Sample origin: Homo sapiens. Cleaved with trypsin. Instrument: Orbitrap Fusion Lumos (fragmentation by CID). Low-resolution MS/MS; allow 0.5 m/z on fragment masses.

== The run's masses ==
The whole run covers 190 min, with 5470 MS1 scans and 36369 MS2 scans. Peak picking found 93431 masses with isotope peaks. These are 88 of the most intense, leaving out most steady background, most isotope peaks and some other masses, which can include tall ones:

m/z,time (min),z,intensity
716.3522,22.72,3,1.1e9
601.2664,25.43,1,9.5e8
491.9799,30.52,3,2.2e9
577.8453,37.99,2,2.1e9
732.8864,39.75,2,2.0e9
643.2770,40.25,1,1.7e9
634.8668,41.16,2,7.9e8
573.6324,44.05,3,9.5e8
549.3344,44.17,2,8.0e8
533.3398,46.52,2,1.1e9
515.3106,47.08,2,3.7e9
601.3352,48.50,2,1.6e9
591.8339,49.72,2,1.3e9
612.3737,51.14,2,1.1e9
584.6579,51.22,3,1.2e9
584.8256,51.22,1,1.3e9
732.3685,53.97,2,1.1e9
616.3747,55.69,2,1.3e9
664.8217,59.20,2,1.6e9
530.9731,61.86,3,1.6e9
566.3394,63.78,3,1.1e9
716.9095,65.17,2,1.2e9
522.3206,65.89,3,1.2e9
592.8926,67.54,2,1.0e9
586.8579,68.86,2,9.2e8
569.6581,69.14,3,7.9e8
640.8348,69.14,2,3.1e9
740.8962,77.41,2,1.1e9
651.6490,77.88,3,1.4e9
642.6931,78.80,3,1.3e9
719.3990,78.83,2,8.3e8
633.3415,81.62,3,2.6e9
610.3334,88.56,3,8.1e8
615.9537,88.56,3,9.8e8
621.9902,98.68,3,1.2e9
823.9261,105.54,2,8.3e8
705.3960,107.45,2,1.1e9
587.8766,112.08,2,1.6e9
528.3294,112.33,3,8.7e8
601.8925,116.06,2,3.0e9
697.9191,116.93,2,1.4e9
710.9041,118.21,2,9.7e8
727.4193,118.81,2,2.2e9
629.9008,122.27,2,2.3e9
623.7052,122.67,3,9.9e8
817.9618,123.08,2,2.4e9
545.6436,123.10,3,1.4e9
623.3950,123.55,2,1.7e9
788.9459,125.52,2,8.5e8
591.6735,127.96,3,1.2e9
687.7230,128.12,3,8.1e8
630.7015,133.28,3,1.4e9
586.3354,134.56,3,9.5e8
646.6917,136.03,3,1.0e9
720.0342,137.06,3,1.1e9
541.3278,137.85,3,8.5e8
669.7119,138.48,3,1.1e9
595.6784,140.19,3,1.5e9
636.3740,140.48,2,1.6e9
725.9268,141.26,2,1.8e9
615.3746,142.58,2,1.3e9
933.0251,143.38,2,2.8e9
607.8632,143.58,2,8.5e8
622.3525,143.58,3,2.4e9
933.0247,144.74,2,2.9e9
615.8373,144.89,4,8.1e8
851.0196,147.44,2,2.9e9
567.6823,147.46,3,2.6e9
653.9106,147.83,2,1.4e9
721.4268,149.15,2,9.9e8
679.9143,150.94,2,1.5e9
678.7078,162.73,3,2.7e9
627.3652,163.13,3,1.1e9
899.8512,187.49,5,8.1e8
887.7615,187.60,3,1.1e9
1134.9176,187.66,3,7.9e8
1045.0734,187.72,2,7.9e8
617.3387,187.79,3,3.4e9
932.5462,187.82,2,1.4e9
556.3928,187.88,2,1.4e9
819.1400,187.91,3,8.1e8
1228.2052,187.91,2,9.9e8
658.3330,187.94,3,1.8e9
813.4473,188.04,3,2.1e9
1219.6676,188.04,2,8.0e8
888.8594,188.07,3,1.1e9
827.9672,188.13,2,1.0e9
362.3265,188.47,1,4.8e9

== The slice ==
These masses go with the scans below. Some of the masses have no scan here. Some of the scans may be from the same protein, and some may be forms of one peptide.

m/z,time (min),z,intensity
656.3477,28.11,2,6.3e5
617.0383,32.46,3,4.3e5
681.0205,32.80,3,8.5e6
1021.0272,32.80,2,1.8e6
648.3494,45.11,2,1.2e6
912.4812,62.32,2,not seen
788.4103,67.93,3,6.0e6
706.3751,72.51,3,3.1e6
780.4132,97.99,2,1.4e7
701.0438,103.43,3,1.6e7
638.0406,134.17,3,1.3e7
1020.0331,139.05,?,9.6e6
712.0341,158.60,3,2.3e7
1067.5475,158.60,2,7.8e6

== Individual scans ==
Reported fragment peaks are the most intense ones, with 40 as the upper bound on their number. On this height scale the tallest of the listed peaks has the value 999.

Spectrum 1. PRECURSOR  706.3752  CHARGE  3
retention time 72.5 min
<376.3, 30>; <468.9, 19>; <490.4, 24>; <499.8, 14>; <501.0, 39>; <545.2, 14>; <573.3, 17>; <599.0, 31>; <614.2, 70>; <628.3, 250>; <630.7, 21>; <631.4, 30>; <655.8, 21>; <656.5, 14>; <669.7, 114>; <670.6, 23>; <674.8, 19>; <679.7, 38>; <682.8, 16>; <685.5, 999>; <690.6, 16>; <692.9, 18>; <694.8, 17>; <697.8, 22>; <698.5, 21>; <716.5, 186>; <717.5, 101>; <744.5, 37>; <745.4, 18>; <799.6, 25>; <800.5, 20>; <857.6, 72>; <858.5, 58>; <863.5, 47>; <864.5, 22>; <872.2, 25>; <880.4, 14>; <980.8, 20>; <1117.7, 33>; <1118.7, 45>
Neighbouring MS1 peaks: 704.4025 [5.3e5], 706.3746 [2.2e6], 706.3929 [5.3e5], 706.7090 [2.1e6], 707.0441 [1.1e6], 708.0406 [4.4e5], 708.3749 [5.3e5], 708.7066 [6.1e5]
Potential peptides:
1. [TMT6plex]-ESALNLPYHM[Oxidation]PENK[TMT6plex] 98%
Source protein: Claspin (CLSPN, Q9HAW4)
Matched peaks:
<376.3, 30> "y1"; <468.9, 19> "unknown"; <490.4, 24> "y2"; <499.8, 14> "unknown"; <501.0, 39> "y6^2+"; <545.2, 14> "unknown"; <573.3, 17> "unknown"; <599.0, 31> "unknown"; <614.2, 70> "unknown"; <628.3, 250> "b9^2+"; <630.7, 21> "unknown"; <631.4, 30> "unknown"; <655.8, 21> "unknown"; <656.5, 14> "unknown"; <669.7, 114> "unknown"; <670.6, 23> "unknown"; <674.8, 19> "unknown"; <679.7, 38> "unknown"; <682.8, 16> "unknown"; <685.5, 999> "unknown"; <690.6, 16> "unknown"; <692.9, 18> "unknown"; <694.8, 17> "unknown"; <697.8, 22> "unknown"; <698.5, 21> "y4-H2O"; <716.5, 186> "y4"; <717.5, 101> "y4 13C"; <744.5, 37> "unknown"; <745.4, 18> "unknown"; <799.6, 25> "unknown"; <800.5, 20> "unknown"; <857.6, 72> "b6"; <858.5, 58> "unknown"; <863.5, 47> "y5"; <864.5, 22> "y5 13C"; <872.2, 25> "unknown"; <880.4, 14> "unknown"; <980.8, 20> "unknown"; <1117.7, 33> "b8"; <1118.7, 45> "unknown"

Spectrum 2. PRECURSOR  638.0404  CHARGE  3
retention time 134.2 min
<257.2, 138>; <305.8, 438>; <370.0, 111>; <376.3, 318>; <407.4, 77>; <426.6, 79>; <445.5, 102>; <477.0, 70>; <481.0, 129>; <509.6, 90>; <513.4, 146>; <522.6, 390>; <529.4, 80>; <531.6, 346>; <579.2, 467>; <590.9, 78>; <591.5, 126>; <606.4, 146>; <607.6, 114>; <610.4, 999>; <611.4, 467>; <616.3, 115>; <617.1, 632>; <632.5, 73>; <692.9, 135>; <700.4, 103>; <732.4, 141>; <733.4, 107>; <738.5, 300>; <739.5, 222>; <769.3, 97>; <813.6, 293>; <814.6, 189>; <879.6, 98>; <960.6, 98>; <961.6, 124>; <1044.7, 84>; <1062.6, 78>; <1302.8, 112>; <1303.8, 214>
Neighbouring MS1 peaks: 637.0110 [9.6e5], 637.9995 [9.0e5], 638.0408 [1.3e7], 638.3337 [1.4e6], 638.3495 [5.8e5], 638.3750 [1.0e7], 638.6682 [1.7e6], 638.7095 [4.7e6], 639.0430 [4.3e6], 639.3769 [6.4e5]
Potential peptides:
1. [TMT6plex]-ALDNGLFTLGAPHK[TMT6plex] 99%
Source protein: Protein FRG1 (FRG1, Q14331)
Matched peaks:
<257.2, 138> "y2^2+"; <305.8, 438> "y3^2+"; <370.0, 111> "y5^2+"; <376.3, 318> "y1"; <407.4, 77> "b6^2+"; <426.6, 79> "y6^2+"; <445.5, 102> "unknown"; <477.0, 70> "y7^2+"; <481.0, 129> "b7^2+"; <509.6, 90> "unknown"; <513.4, 146> "y2"; <522.6, 390> "b8-H2O^2+"; <529.4, 80> "b3"; <531.6, 346> "b8^2+"; <579.2, 467> "unknown"; <590.9, 78> "unknown"; <591.5, 126> "unknown"; <606.4, 146> "unknown"; <607.6, 114> "unknown"; <610.4, 999> "y3"; <611.4, 467> "y3 13C"; <616.3, 115> "b10^2+"; <617.1, 632> "unknown"; <632.5, 73> "prec-H2O^3+"; <692.9, 135> "unknown"; <700.4, 103> "b5"; <732.4, 141> "unknown"; <733.4, 107> "unknown"; <738.5, 300> "y5"; <739.5, 222> "unknown"; <769.3, 97> "b13^2+"; <813.6, 293> "b6"; <814.6, 189> "b6 13C"; <879.6, 98> "unknown"; <960.6, 98> "b7"; <961.6, 124> "unknown"; <1044.7, 84> "unknown"; <1062.6, 78> "unknown"; <1302.8, 112> "b11"; <1303.8, 214> "unknown"

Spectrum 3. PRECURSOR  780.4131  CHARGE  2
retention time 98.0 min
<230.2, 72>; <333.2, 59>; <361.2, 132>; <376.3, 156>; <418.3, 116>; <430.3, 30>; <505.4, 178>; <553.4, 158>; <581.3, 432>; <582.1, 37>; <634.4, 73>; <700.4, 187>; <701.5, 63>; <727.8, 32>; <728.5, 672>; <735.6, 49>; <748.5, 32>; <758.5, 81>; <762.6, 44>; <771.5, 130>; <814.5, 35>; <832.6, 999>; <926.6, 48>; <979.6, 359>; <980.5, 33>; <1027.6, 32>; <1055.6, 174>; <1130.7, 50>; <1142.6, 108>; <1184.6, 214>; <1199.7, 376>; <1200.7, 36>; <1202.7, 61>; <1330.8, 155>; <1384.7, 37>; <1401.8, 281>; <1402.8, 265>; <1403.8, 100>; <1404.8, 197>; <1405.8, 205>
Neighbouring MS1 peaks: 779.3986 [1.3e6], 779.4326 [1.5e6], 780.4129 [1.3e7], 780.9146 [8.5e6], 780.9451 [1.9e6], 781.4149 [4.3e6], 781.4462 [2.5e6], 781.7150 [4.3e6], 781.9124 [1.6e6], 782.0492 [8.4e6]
Potential peptides:
1. [TMT6plex]-MGYFPTEEK[TMT6plex] 99%
Source protein: Claspin (CLSPN, Q9HAW4)
Matched peaks:
<230.2, 72> "unknown"; <333.2, 59> "a1"; <361.2, 132> "b1"; <376.3, 156> "y1"; <418.3, 116> "b2"; <430.3, 30> "unknown"; <505.4, 178> "y2"; <553.4, 158> "a3"; <581.3, 432> "b3"; <582.1, 37> "b3 13C"; <634.4, 73> "y3"; <700.4, 187> "a4"; <701.5, 63> "unknown"; <727.8, 32> "unknown"; <728.5, 672> "b4"; <735.6, 49> "y4"; <748.5, 32> "unknown"; <758.5, 81> "unknown"; <762.6, 44> "unknown"; <771.5, 130> "prec-H2O^2+"; <814.5, 35> "y5-H2O"; <832.6, 999> "y5"; <926.6, 48> "b6"; <979.6, 359> "y6"; <980.5, 33> "y6 13C"; <1027.6, 32> "a7"; <1055.6, 174> "b7"; <1130.7, 50> "unknown"; <1142.6, 108> "y7"; <1184.6, 214> "b8"; <1199.7, 376> "y8"; <1200.7, 36> "y8 13C"; <1202.7, 61> "unknown"; <1330.8, 155> "unknown"; <1384.7, 37> "unknown"; <1401.8, 281> "unknown"; <1402.8, 265> "unknown"; <1403.8, 100> "unknown"; <1404.8, 197> "unknown"; <1405.8, 205> "unknown"

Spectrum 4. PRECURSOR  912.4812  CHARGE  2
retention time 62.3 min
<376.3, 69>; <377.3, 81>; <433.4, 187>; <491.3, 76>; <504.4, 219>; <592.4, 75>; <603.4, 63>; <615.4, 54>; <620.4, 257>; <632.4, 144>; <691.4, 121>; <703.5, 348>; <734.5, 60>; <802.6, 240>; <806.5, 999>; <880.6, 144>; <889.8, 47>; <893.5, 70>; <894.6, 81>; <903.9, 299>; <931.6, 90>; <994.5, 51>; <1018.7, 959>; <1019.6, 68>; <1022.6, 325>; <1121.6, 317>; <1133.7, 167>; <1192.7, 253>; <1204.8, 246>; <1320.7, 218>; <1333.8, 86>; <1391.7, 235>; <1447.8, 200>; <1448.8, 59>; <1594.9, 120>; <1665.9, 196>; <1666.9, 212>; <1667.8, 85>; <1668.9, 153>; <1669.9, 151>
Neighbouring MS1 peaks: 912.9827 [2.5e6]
Potential peptides:
1. [TMT6plex]-FNEADSEVAQAGK[TMT6plex] 99%
Source protein: Isoform Beta of E3 ubiquitin-protein ligase TRIM33 (TRIM33, Q9UPN9-2)
Matched peaks:
<376.3, 69> "y1"; <377.3, 81> "b1"; <433.4, 187> "y2"; <491.3, 76> "b2"; <504.4, 219> "y3"; <592.4, 75> "a3"; <603.4, 63> "b3-NH3"; <615.4, 54> "y4-NH3"; <620.4, 257> "b3"; <632.4, 144> "y4"; <691.4, 121> "b4"; <703.5, 348> "y5"; <734.5, 60> "unknown"; <802.6, 240> "y6"; <806.5, 999> "b5"; <880.6, 144> "unknown"; <889.8, 47> "unknown"; <893.5, 70> "b6"; <894.6, 81> "unknown"; <903.9, 299> "prec-H2O^2+"; <931.6, 90> "y7"; <994.5, 51> "a7"; <1018.7, 959> "y8"; <1019.6, 68> "y8 13C"; <1022.6, 325> "b7"; <1121.6, 317> "b8"; <1133.7, 167> "y9"; <1192.7, 253> "b9"; <1204.8, 246> "y10"; <1320.7, 218> "b10"; <1333.8, 86> "y11"; <1391.7, 235> "b11"; <1447.8, 200> "y12"; <1448.8, 59> "b12"; <1594.9, 120> "unknown"; <1665.9, 196> "unknown"; <1666.9, 212> "unknown"; <1667.8, 85> "unknown"; <1668.9, 153> "unknown"; <1669.9, 151> "unknown"

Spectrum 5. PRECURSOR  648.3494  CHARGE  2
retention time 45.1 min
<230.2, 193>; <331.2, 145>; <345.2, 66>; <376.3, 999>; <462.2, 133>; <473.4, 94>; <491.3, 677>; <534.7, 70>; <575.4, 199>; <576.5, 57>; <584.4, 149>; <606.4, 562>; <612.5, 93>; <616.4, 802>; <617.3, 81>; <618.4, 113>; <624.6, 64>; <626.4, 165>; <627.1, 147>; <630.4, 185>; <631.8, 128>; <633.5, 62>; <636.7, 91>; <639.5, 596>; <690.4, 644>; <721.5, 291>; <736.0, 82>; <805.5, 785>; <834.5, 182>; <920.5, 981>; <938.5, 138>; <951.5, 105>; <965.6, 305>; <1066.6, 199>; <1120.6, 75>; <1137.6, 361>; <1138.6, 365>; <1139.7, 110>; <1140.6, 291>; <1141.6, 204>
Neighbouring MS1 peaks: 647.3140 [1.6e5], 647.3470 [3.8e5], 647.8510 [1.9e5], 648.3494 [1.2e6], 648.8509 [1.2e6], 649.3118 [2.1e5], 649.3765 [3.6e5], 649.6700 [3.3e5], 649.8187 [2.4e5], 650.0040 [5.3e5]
Potential peptides:
1. [TMT6plex]-TMLDDDK[TMT6plex] 99%
Source protein: Claspin (CLSPN, Q9HAW4)
Matched peaks:
<230.2, 193> "unknown"; <331.2, 145> "b1"; <345.2, 66> "unknown"; <376.3, 999> "y1"; <462.2, 133> "b2"; <473.4, 94> "y2-H2O"; <491.3, 677> "y2"; <534.7, 70> "unknown"; <575.4, 199> "b3"; <576.5, 57> "b3 13C"; <584.4, 149> "unknown"; <606.4, 562> "y3"; <612.5, 93> "unknown"; <616.4, 802> "unknown"; <617.3, 81> "unknown"; <618.4, 113> "unknown"; <624.6, 64> "unknown"; <626.4, 165> "unknown"; <627.1, 147> "unknown"; <630.4, 185> "unknown"; <631.8, 128> "unknown"; <633.5, 62> "unknown"; <636.7, 91> "unknown"; <639.5, 596> "prec-H2O^2+"; <690.4, 644> "b4"; <721.5, 291> "y4"; <736.0, 82> "unknown"; <805.5, 785> "b5"; <834.5, 182> "y5"; <920.5, 981> "b6"; <938.5, 138> "unknown"; <951.5, 105> "unknown"; <965.6, 305> "y6"; <1066.6, 199> "unknown"; <1120.6, 75> "unknown"; <1137.6, 361> "unknown"; <1138.6, 365> "unknown"; <1139.7, 110> "unknown"; <1140.6, 291> "unknown"; <1141.6, 204> "unknown"

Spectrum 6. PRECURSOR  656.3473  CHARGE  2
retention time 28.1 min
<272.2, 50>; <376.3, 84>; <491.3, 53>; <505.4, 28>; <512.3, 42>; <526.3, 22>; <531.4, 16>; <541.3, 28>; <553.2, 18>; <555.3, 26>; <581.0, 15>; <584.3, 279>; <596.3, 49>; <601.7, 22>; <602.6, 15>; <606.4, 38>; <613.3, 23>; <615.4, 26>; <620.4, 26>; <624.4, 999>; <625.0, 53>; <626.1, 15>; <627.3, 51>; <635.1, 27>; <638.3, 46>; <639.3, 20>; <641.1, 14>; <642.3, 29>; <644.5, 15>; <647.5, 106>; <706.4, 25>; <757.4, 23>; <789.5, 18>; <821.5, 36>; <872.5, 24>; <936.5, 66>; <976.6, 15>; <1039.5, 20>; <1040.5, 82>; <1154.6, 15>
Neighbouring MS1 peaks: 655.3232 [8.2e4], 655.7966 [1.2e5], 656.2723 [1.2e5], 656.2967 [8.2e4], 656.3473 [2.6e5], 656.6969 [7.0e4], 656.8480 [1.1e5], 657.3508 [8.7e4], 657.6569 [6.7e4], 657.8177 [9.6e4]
Compared with scan 5, the neutral mass is about 16.00 Da heavier. Shared peaks include scan 5's y1, y2 and y3. Shifted by that mass: that scan's b4 to 706.4, b5 to 821.5, b6 to 936.5.
Potential peptides:
1. [TMT6plex]-TM[Oxidation]LDDDK[TMT6plex] 90%
Source protein: Claspin (CLSPN, Q9HAW4)
Matched peaks:
<272.2, 50> "unknown"; <376.3, 84> "y1"; <491.3, 53> "y2"; <505.4, 28> "unknown"; <512.3, 42> "unknown"; <526.3, 22> "unknown"; <531.4, 16> "unknown"; <541.3, 28> "unknown"; <553.2, 18> "unknown"; <555.3, 26> "unknown"; <581.0, 15> "unknown"; <584.3, 279> "unknown"; <596.3, 49> "unknown"; <601.7, 22> "unknown"; <602.6, 15> "unknown"; <606.4, 38> "y3"; <613.3, 23> "unknown"; <615.4, 26> "unknown"; <620.4, 26> "unknown"; <624.4, 999> "unknown"; <625.0, 53> "unknown"; <626.1, 15> "unknown"; <627.3, 51> "unknown"; <635.1, 27> "unknown"; <638.3, 46> "unknown"; <639.3, 20> "unknown"; <641.1, 14> "unknown"; <642.3, 29> "unknown"; <644.5, 15> "unknown"; <647.5, 106> "prec-H2O^2+"; <706.4, 25> "b4"; <757.4, 23> "unknown"; <789.5, 18> "unknown"; <821.5, 36> "b5"; <872.5, 24> "unknown"; <936.5, 66> "b6"; <976.6, 15> "unknown"; <1039.5, 20> "unknown"; <1040.5, 82> "unknown"; <1154.6, 15> "unknown"

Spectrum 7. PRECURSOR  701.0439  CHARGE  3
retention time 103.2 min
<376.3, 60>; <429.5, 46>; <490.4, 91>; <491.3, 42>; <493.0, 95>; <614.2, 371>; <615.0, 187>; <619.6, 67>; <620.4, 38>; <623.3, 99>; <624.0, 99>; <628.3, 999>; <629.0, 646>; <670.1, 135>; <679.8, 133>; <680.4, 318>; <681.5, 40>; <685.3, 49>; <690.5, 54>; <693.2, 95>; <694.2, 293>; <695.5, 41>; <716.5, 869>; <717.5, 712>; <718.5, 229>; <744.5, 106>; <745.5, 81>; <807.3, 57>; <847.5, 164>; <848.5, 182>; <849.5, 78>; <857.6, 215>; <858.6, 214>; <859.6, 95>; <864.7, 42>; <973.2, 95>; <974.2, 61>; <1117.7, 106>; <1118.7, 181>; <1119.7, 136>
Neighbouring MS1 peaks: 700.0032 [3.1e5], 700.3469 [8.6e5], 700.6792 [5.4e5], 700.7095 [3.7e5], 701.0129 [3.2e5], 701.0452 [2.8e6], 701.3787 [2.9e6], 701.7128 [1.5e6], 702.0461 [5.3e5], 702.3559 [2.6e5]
Compared with scan 1, the neutral mass is about 15.99 Da lighter. The peaks in common include scan 1's b6, b8, b9^2+, y1, y2 and y4. Shifted by that mass, divided by the ion's charge: scan 1's y5 to 847.5, y6^2+ to 493.0.
Potential peptides:
1. [TMT6plex]-ESALNLPYHMPENK[TMT6plex] 99%
Source protein: Claspin (CLSPN, Q9HAW4)
Matched peaks:
<376.3, 60> "y1"; <429.5, 46> "unknown"; <490.4, 91> "y2"; <491.3, 42> "unknown"; <493.0, 95> "y6^2+"; <614.2, 371> "unknown"; <615.0, 187> "unknown"; <619.6, 67> "unknown"; <620.4, 38> "unknown"; <623.3, 99> "y8^2+"; <624.0, 99> "unknown"; <628.3, 999> "b9^2+"; <629.0, 646> "unknown"; <670.1, 135> "unknown"; <679.8, 133> "y9^2+"; <680.4, 318> "unknown"; <681.5, 40> "unknown"; <685.3, 49> "unknown"; <690.5, 54> "unknown"; <693.2, 95> "unknown"; <694.2, 293> "unknown"; <695.5, 41> "unknown"; <716.5, 869> "y4"; <717.5, 712> "unknown"; <718.5, 229> "unknown"; <744.5, 106> "b5"; <745.5, 81> "unknown"; <807.3, 57> "unknown"; <847.5, 164> "y5"; <848.5, 182> "unknown"; <849.5, 78> "unknown"; <857.6, 215> "b6"; <858.6, 214> "unknown"; <859.6, 95> "unknown"; <864.7, 42> "unknown"; <973.2, 95> "unknown"; <974.2, 61> "unknown"; <1117.7, 106> "b8"; <1118.7, 181> "unknown"; <1119.7, 136> "unknown"

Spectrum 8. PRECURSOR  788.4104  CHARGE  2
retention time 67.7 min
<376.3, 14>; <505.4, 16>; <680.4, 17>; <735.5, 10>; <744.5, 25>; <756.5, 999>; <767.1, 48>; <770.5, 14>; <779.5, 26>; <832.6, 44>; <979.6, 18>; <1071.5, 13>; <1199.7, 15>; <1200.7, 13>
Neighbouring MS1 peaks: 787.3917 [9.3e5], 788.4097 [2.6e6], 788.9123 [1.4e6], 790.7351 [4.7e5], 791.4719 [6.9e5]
Relative to scan 3, this peptide measures about 15.99 Da heavier. Recurring here: scan 3's y1, y2, y5, y6 and y8. Shifted by that mass: that scan's b4 to 744.5, b7 to 1071.5, b8 to 1200.7.
Potential peptides:
1. [TMT6plex]-M[Oxidation]GYFPTEEK[TMT6plex] 90%
Source protein: Claspin (CLSPN, Q9HAW4)
Matched peaks:
<376.3, 14> "y1"; <505.4, 16> "y2"; <680.4, 17> "unknown"; <735.5, 10> "unknown"; <744.5, 25> "b4"; <756.5, 999> "unknown"; <767.1, 48> "unknown"; <770.5, 14> "unknown"; <779.5, 26> "prec-H2O^2+"; <832.6, 44> "y5"; <979.6, 18> "y6"; <1071.5, 13> "b7"; <1199.7, 15> "y8"; <1200.7, 13> "b8"

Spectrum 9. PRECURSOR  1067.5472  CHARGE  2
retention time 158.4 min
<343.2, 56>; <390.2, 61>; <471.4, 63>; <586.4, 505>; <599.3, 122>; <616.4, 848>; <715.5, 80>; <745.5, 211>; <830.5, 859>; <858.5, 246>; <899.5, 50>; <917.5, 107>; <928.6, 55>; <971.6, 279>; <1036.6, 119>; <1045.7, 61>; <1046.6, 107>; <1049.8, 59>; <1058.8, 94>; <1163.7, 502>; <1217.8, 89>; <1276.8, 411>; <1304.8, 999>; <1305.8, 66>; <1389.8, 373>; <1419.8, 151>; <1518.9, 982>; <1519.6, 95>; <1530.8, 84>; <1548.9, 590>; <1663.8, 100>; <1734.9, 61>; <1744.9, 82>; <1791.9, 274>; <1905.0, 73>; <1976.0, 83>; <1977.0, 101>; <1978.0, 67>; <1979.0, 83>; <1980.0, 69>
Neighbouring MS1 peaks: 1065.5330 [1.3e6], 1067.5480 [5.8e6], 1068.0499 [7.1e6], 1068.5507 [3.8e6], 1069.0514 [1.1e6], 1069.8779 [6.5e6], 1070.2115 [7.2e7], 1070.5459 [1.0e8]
Potential peptides:
1. [TMT6plex]-LGADEDSFVILEPETNR 99%
Source protein: Claspin (CLSPN, Q9HAW4)
Matched peaks:
<343.2, 56> "b1"; <390.2, 61> "y3"; <471.4, 63> "b3"; <586.4, 505> "b4"; <599.3, 122> "y5-NH3"; <616.4, 848> "y5"; <715.5, 80> "b5"; <745.5, 211> "y6"; <830.5, 859> "b6"; <858.5, 246> "y7"; <899.5, 50> "b7-H2O"; <917.5, 107> "b7"; <928.6, 55> "unknown"; <971.6, 279> "y8"; <1036.6, 119> "a8"; <1045.7, 61> "unknown"; <1046.6, 107> "b8-H2O"; <1049.8, 59> "unknown"; <1058.8, 94> "prec-H2O^2+"; <1163.7, 502> "b9"; <1217.8, 89> "y10"; <1276.8, 411> "b10"; <1304.8, 999> "y11"; <1305.8, 66> "y11 13C"; <1389.8, 373> "b11"; <1419.8, 151> "y12"; <1518.9, 982> "b12"; <1519.6, 95> "unknown"; <1530.8, 84> "y13-H2O"; <1548.9, 590> "y13"; <1663.8, 100> "y14"; <1734.9, 61> "y15"; <1744.9, 82> "b14"; <1791.9, 274> "y16"; <1905.0, 73> "unknown"; <1976.0, 83> "unknown"; <1977.0, 101> "unknown"; <1978.0, 67> "unknown"; <1979.0, 83> "unknown"; <1980.0, 69> "unknown"

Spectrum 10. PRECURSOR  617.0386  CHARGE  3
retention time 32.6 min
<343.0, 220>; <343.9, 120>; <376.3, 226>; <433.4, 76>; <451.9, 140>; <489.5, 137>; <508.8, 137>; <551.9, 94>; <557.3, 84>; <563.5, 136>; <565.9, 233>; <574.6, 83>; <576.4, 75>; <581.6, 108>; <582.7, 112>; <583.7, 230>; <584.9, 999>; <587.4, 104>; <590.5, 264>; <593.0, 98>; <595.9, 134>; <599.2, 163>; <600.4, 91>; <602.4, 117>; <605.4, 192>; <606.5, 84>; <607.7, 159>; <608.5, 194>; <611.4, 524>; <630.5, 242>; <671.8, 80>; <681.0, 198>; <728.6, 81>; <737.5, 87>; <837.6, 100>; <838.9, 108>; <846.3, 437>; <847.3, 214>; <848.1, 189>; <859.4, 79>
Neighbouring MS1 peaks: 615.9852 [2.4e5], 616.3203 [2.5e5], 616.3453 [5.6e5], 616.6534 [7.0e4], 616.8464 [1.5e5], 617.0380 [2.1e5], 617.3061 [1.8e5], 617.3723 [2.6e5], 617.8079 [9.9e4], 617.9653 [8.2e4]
Potential peptides:
1. [TMT6plex]-K[TMT6plex]VSENNETIK[TMT6plex] 99%
Source protein: NK-tumor recognition protein (NKTR, P30414)
Matched peaks:
<343.0, 220> "unknown"; <343.9, 120> "unknown"; <376.3, 226> "y1"; <433.4, 76> "unknown"; <451.9, 140> "b4^2+"; <489.5, 137> "y2"; <508.8, 137> "b5^2+"; <551.9, 94> "unknown"; <557.3, 84> "unknown"; <563.5, 136> "unknown"; <565.9, 233> "b6^2+"; <574.6, 83> "unknown"; <576.4, 75> "unknown"; <581.6, 108> "unknown"; <582.7, 112> "y8^2+"; <583.7, 230> "unknown"; <584.9, 999> "unknown"; <587.4, 104> "b1"; <590.5, 264> "y3"; <593.0, 98> "unknown"; <595.9, 134> "unknown"; <599.2, 163> "unknown"; <600.4, 91> "unknown"; <602.4, 117> "unknown"; <605.4, 192> "unknown"; <606.5, 84> "unknown"; <607.7, 159> "unknown"; <608.5, 194> "unknown"; <611.4, 524> "prec-H2O^3+"; <630.5, 242> "b7^2+"; <671.8, 80> "b8-H2O^2+"; <681.0, 198> "b8^2+"; <728.6, 81> "b9-H2O^2+"; <737.5, 87> "b9^2+"; <837.6, 100> "unknown"; <838.9, 108> "unknown"; <846.3, 437> "unknown"; <847.3, 214> "unknown"; <848.1, 189> "unknown"; <859.4, 79> "unknown"

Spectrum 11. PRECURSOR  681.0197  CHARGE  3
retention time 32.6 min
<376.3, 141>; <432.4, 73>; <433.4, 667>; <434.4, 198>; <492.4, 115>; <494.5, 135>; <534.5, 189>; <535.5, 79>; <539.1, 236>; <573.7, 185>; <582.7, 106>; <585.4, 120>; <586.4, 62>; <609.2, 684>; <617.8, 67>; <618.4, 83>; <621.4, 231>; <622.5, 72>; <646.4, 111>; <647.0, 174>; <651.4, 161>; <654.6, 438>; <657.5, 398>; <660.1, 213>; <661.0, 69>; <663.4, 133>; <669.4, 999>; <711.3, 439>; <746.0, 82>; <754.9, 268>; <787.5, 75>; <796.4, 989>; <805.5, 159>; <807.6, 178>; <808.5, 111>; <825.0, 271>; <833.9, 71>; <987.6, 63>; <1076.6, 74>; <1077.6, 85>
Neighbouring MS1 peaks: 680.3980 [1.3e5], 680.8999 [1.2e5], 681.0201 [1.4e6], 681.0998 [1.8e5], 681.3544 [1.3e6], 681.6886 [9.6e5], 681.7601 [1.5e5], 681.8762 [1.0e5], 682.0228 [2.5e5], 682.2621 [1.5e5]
Potential peptides:
1. [TMT6plex]-QDSSSASLASAGESTGK[TMT6plex] 99%
Source protein: NK-tumor recognition protein (NKTR, P30414)
Matched peaks:
<376.3, 141> "y1"; <432.4, 73> "unknown"; <433.4, 667> "y2"; <434.4, 198> "y2 13C"; <492.4, 115> "unknown"; <494.5, 135> "b8-H2O^2+"; <534.5, 189> "y3"; <535.5, 79> "y3 13C"; <539.1, 236> "b9^2+"; <573.7, 185> "unknown"; <582.7, 106> "b10^2+"; <585.4, 120> "unknown"; <586.4, 62> "unknown"; <609.2, 684> "unknown"; <617.8, 67> "b11^2+"; <618.4, 83> "unknown"; <621.4, 231> "y4"; <622.5, 72> "y4 13C"; <646.4, 111> "b12^2+"; <647.0, 174> "unknown"; <651.4, 161> "unknown"; <654.6, 438> "y12^2+"; <657.5, 398> "unknown"; <660.1, 213> "unknown"; <661.0, 69> "unknown"; <663.4, 133> "unknown"; <669.4, 999> "unknown"; <711.3, 439> "b13^2+"; <746.0, 82> "unknown"; <754.9, 268> "unknown"; <787.5, 75> "b6-H2O"; <796.4, 989> "unknown"; <805.5, 159> "b6"; <807.6, 178> "y6"; <808.5, 111> "y6 13C"; <825.0, 271> "unknown"; <833.9, 71> "unknown"; <987.6, 63> "b8-H2O"; <1076.6, 74> "b9"; <1077.6, 85> "unknown"

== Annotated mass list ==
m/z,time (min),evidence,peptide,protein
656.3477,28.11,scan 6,[TMT6plex]-TM[Oxidation]LDDDK[TMT6plex],CLSPN
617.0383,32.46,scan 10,[TMT6plex]-K[TMT6plex]VSENNETIK[TMT6plex],NKTR
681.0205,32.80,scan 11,[TMT6plex]-QDSSSASLASAGESTGK[TMT6plex],NKTR
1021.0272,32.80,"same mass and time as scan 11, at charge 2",[TMT6plex]-QDSSSASLASAGESTGK[TMT6plex],NKTR
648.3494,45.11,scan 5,[TMT6plex]-TMLDDDK[TMT6plex],CLSPN
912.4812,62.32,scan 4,[TMT6plex]-FNEADSEVAQAGK[TMT6plex],TRIM33
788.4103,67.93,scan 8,[TMT6plex]-M[Oxidation]GYFPTEEK[TMT6plex],CLSPN
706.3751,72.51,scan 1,[TMT6plex]-ESALNLPYHM[Oxidation]PENK[TMT6plex],CLSPN
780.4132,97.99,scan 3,[TMT6plex]-MGYFPTEEK[TMT6plex],CLSPN
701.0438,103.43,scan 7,[TMT6plex]-ESALNLPYHMPENK[TMT6plex],CLSPN
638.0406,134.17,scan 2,[TMT6plex]-ALDNGLFTLGAPHK[TMT6plex],FRG1
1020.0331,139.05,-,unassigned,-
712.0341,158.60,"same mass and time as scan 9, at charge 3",[TMT6plex]-LGADEDSFVILEPETNR,CLSPN
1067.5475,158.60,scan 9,[TMT6plex]-LGADEDSFVILEPETNR,CLSPN

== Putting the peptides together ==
- Scans 1, 3, 5, 6, 7, 8 and 9: 4 peptides of Claspin (CLSPN, Q9HAW4). These scans cover residues 299-312, 510-526, 735-743 and 1105-1111 of its 1339 residues.
- Scans 10 and 11: 2 peptides of NK-tumor recognition protein (NKTR, P30414). These scans cover residues 1043-1052 and 1194-1210 of its 1462 residues.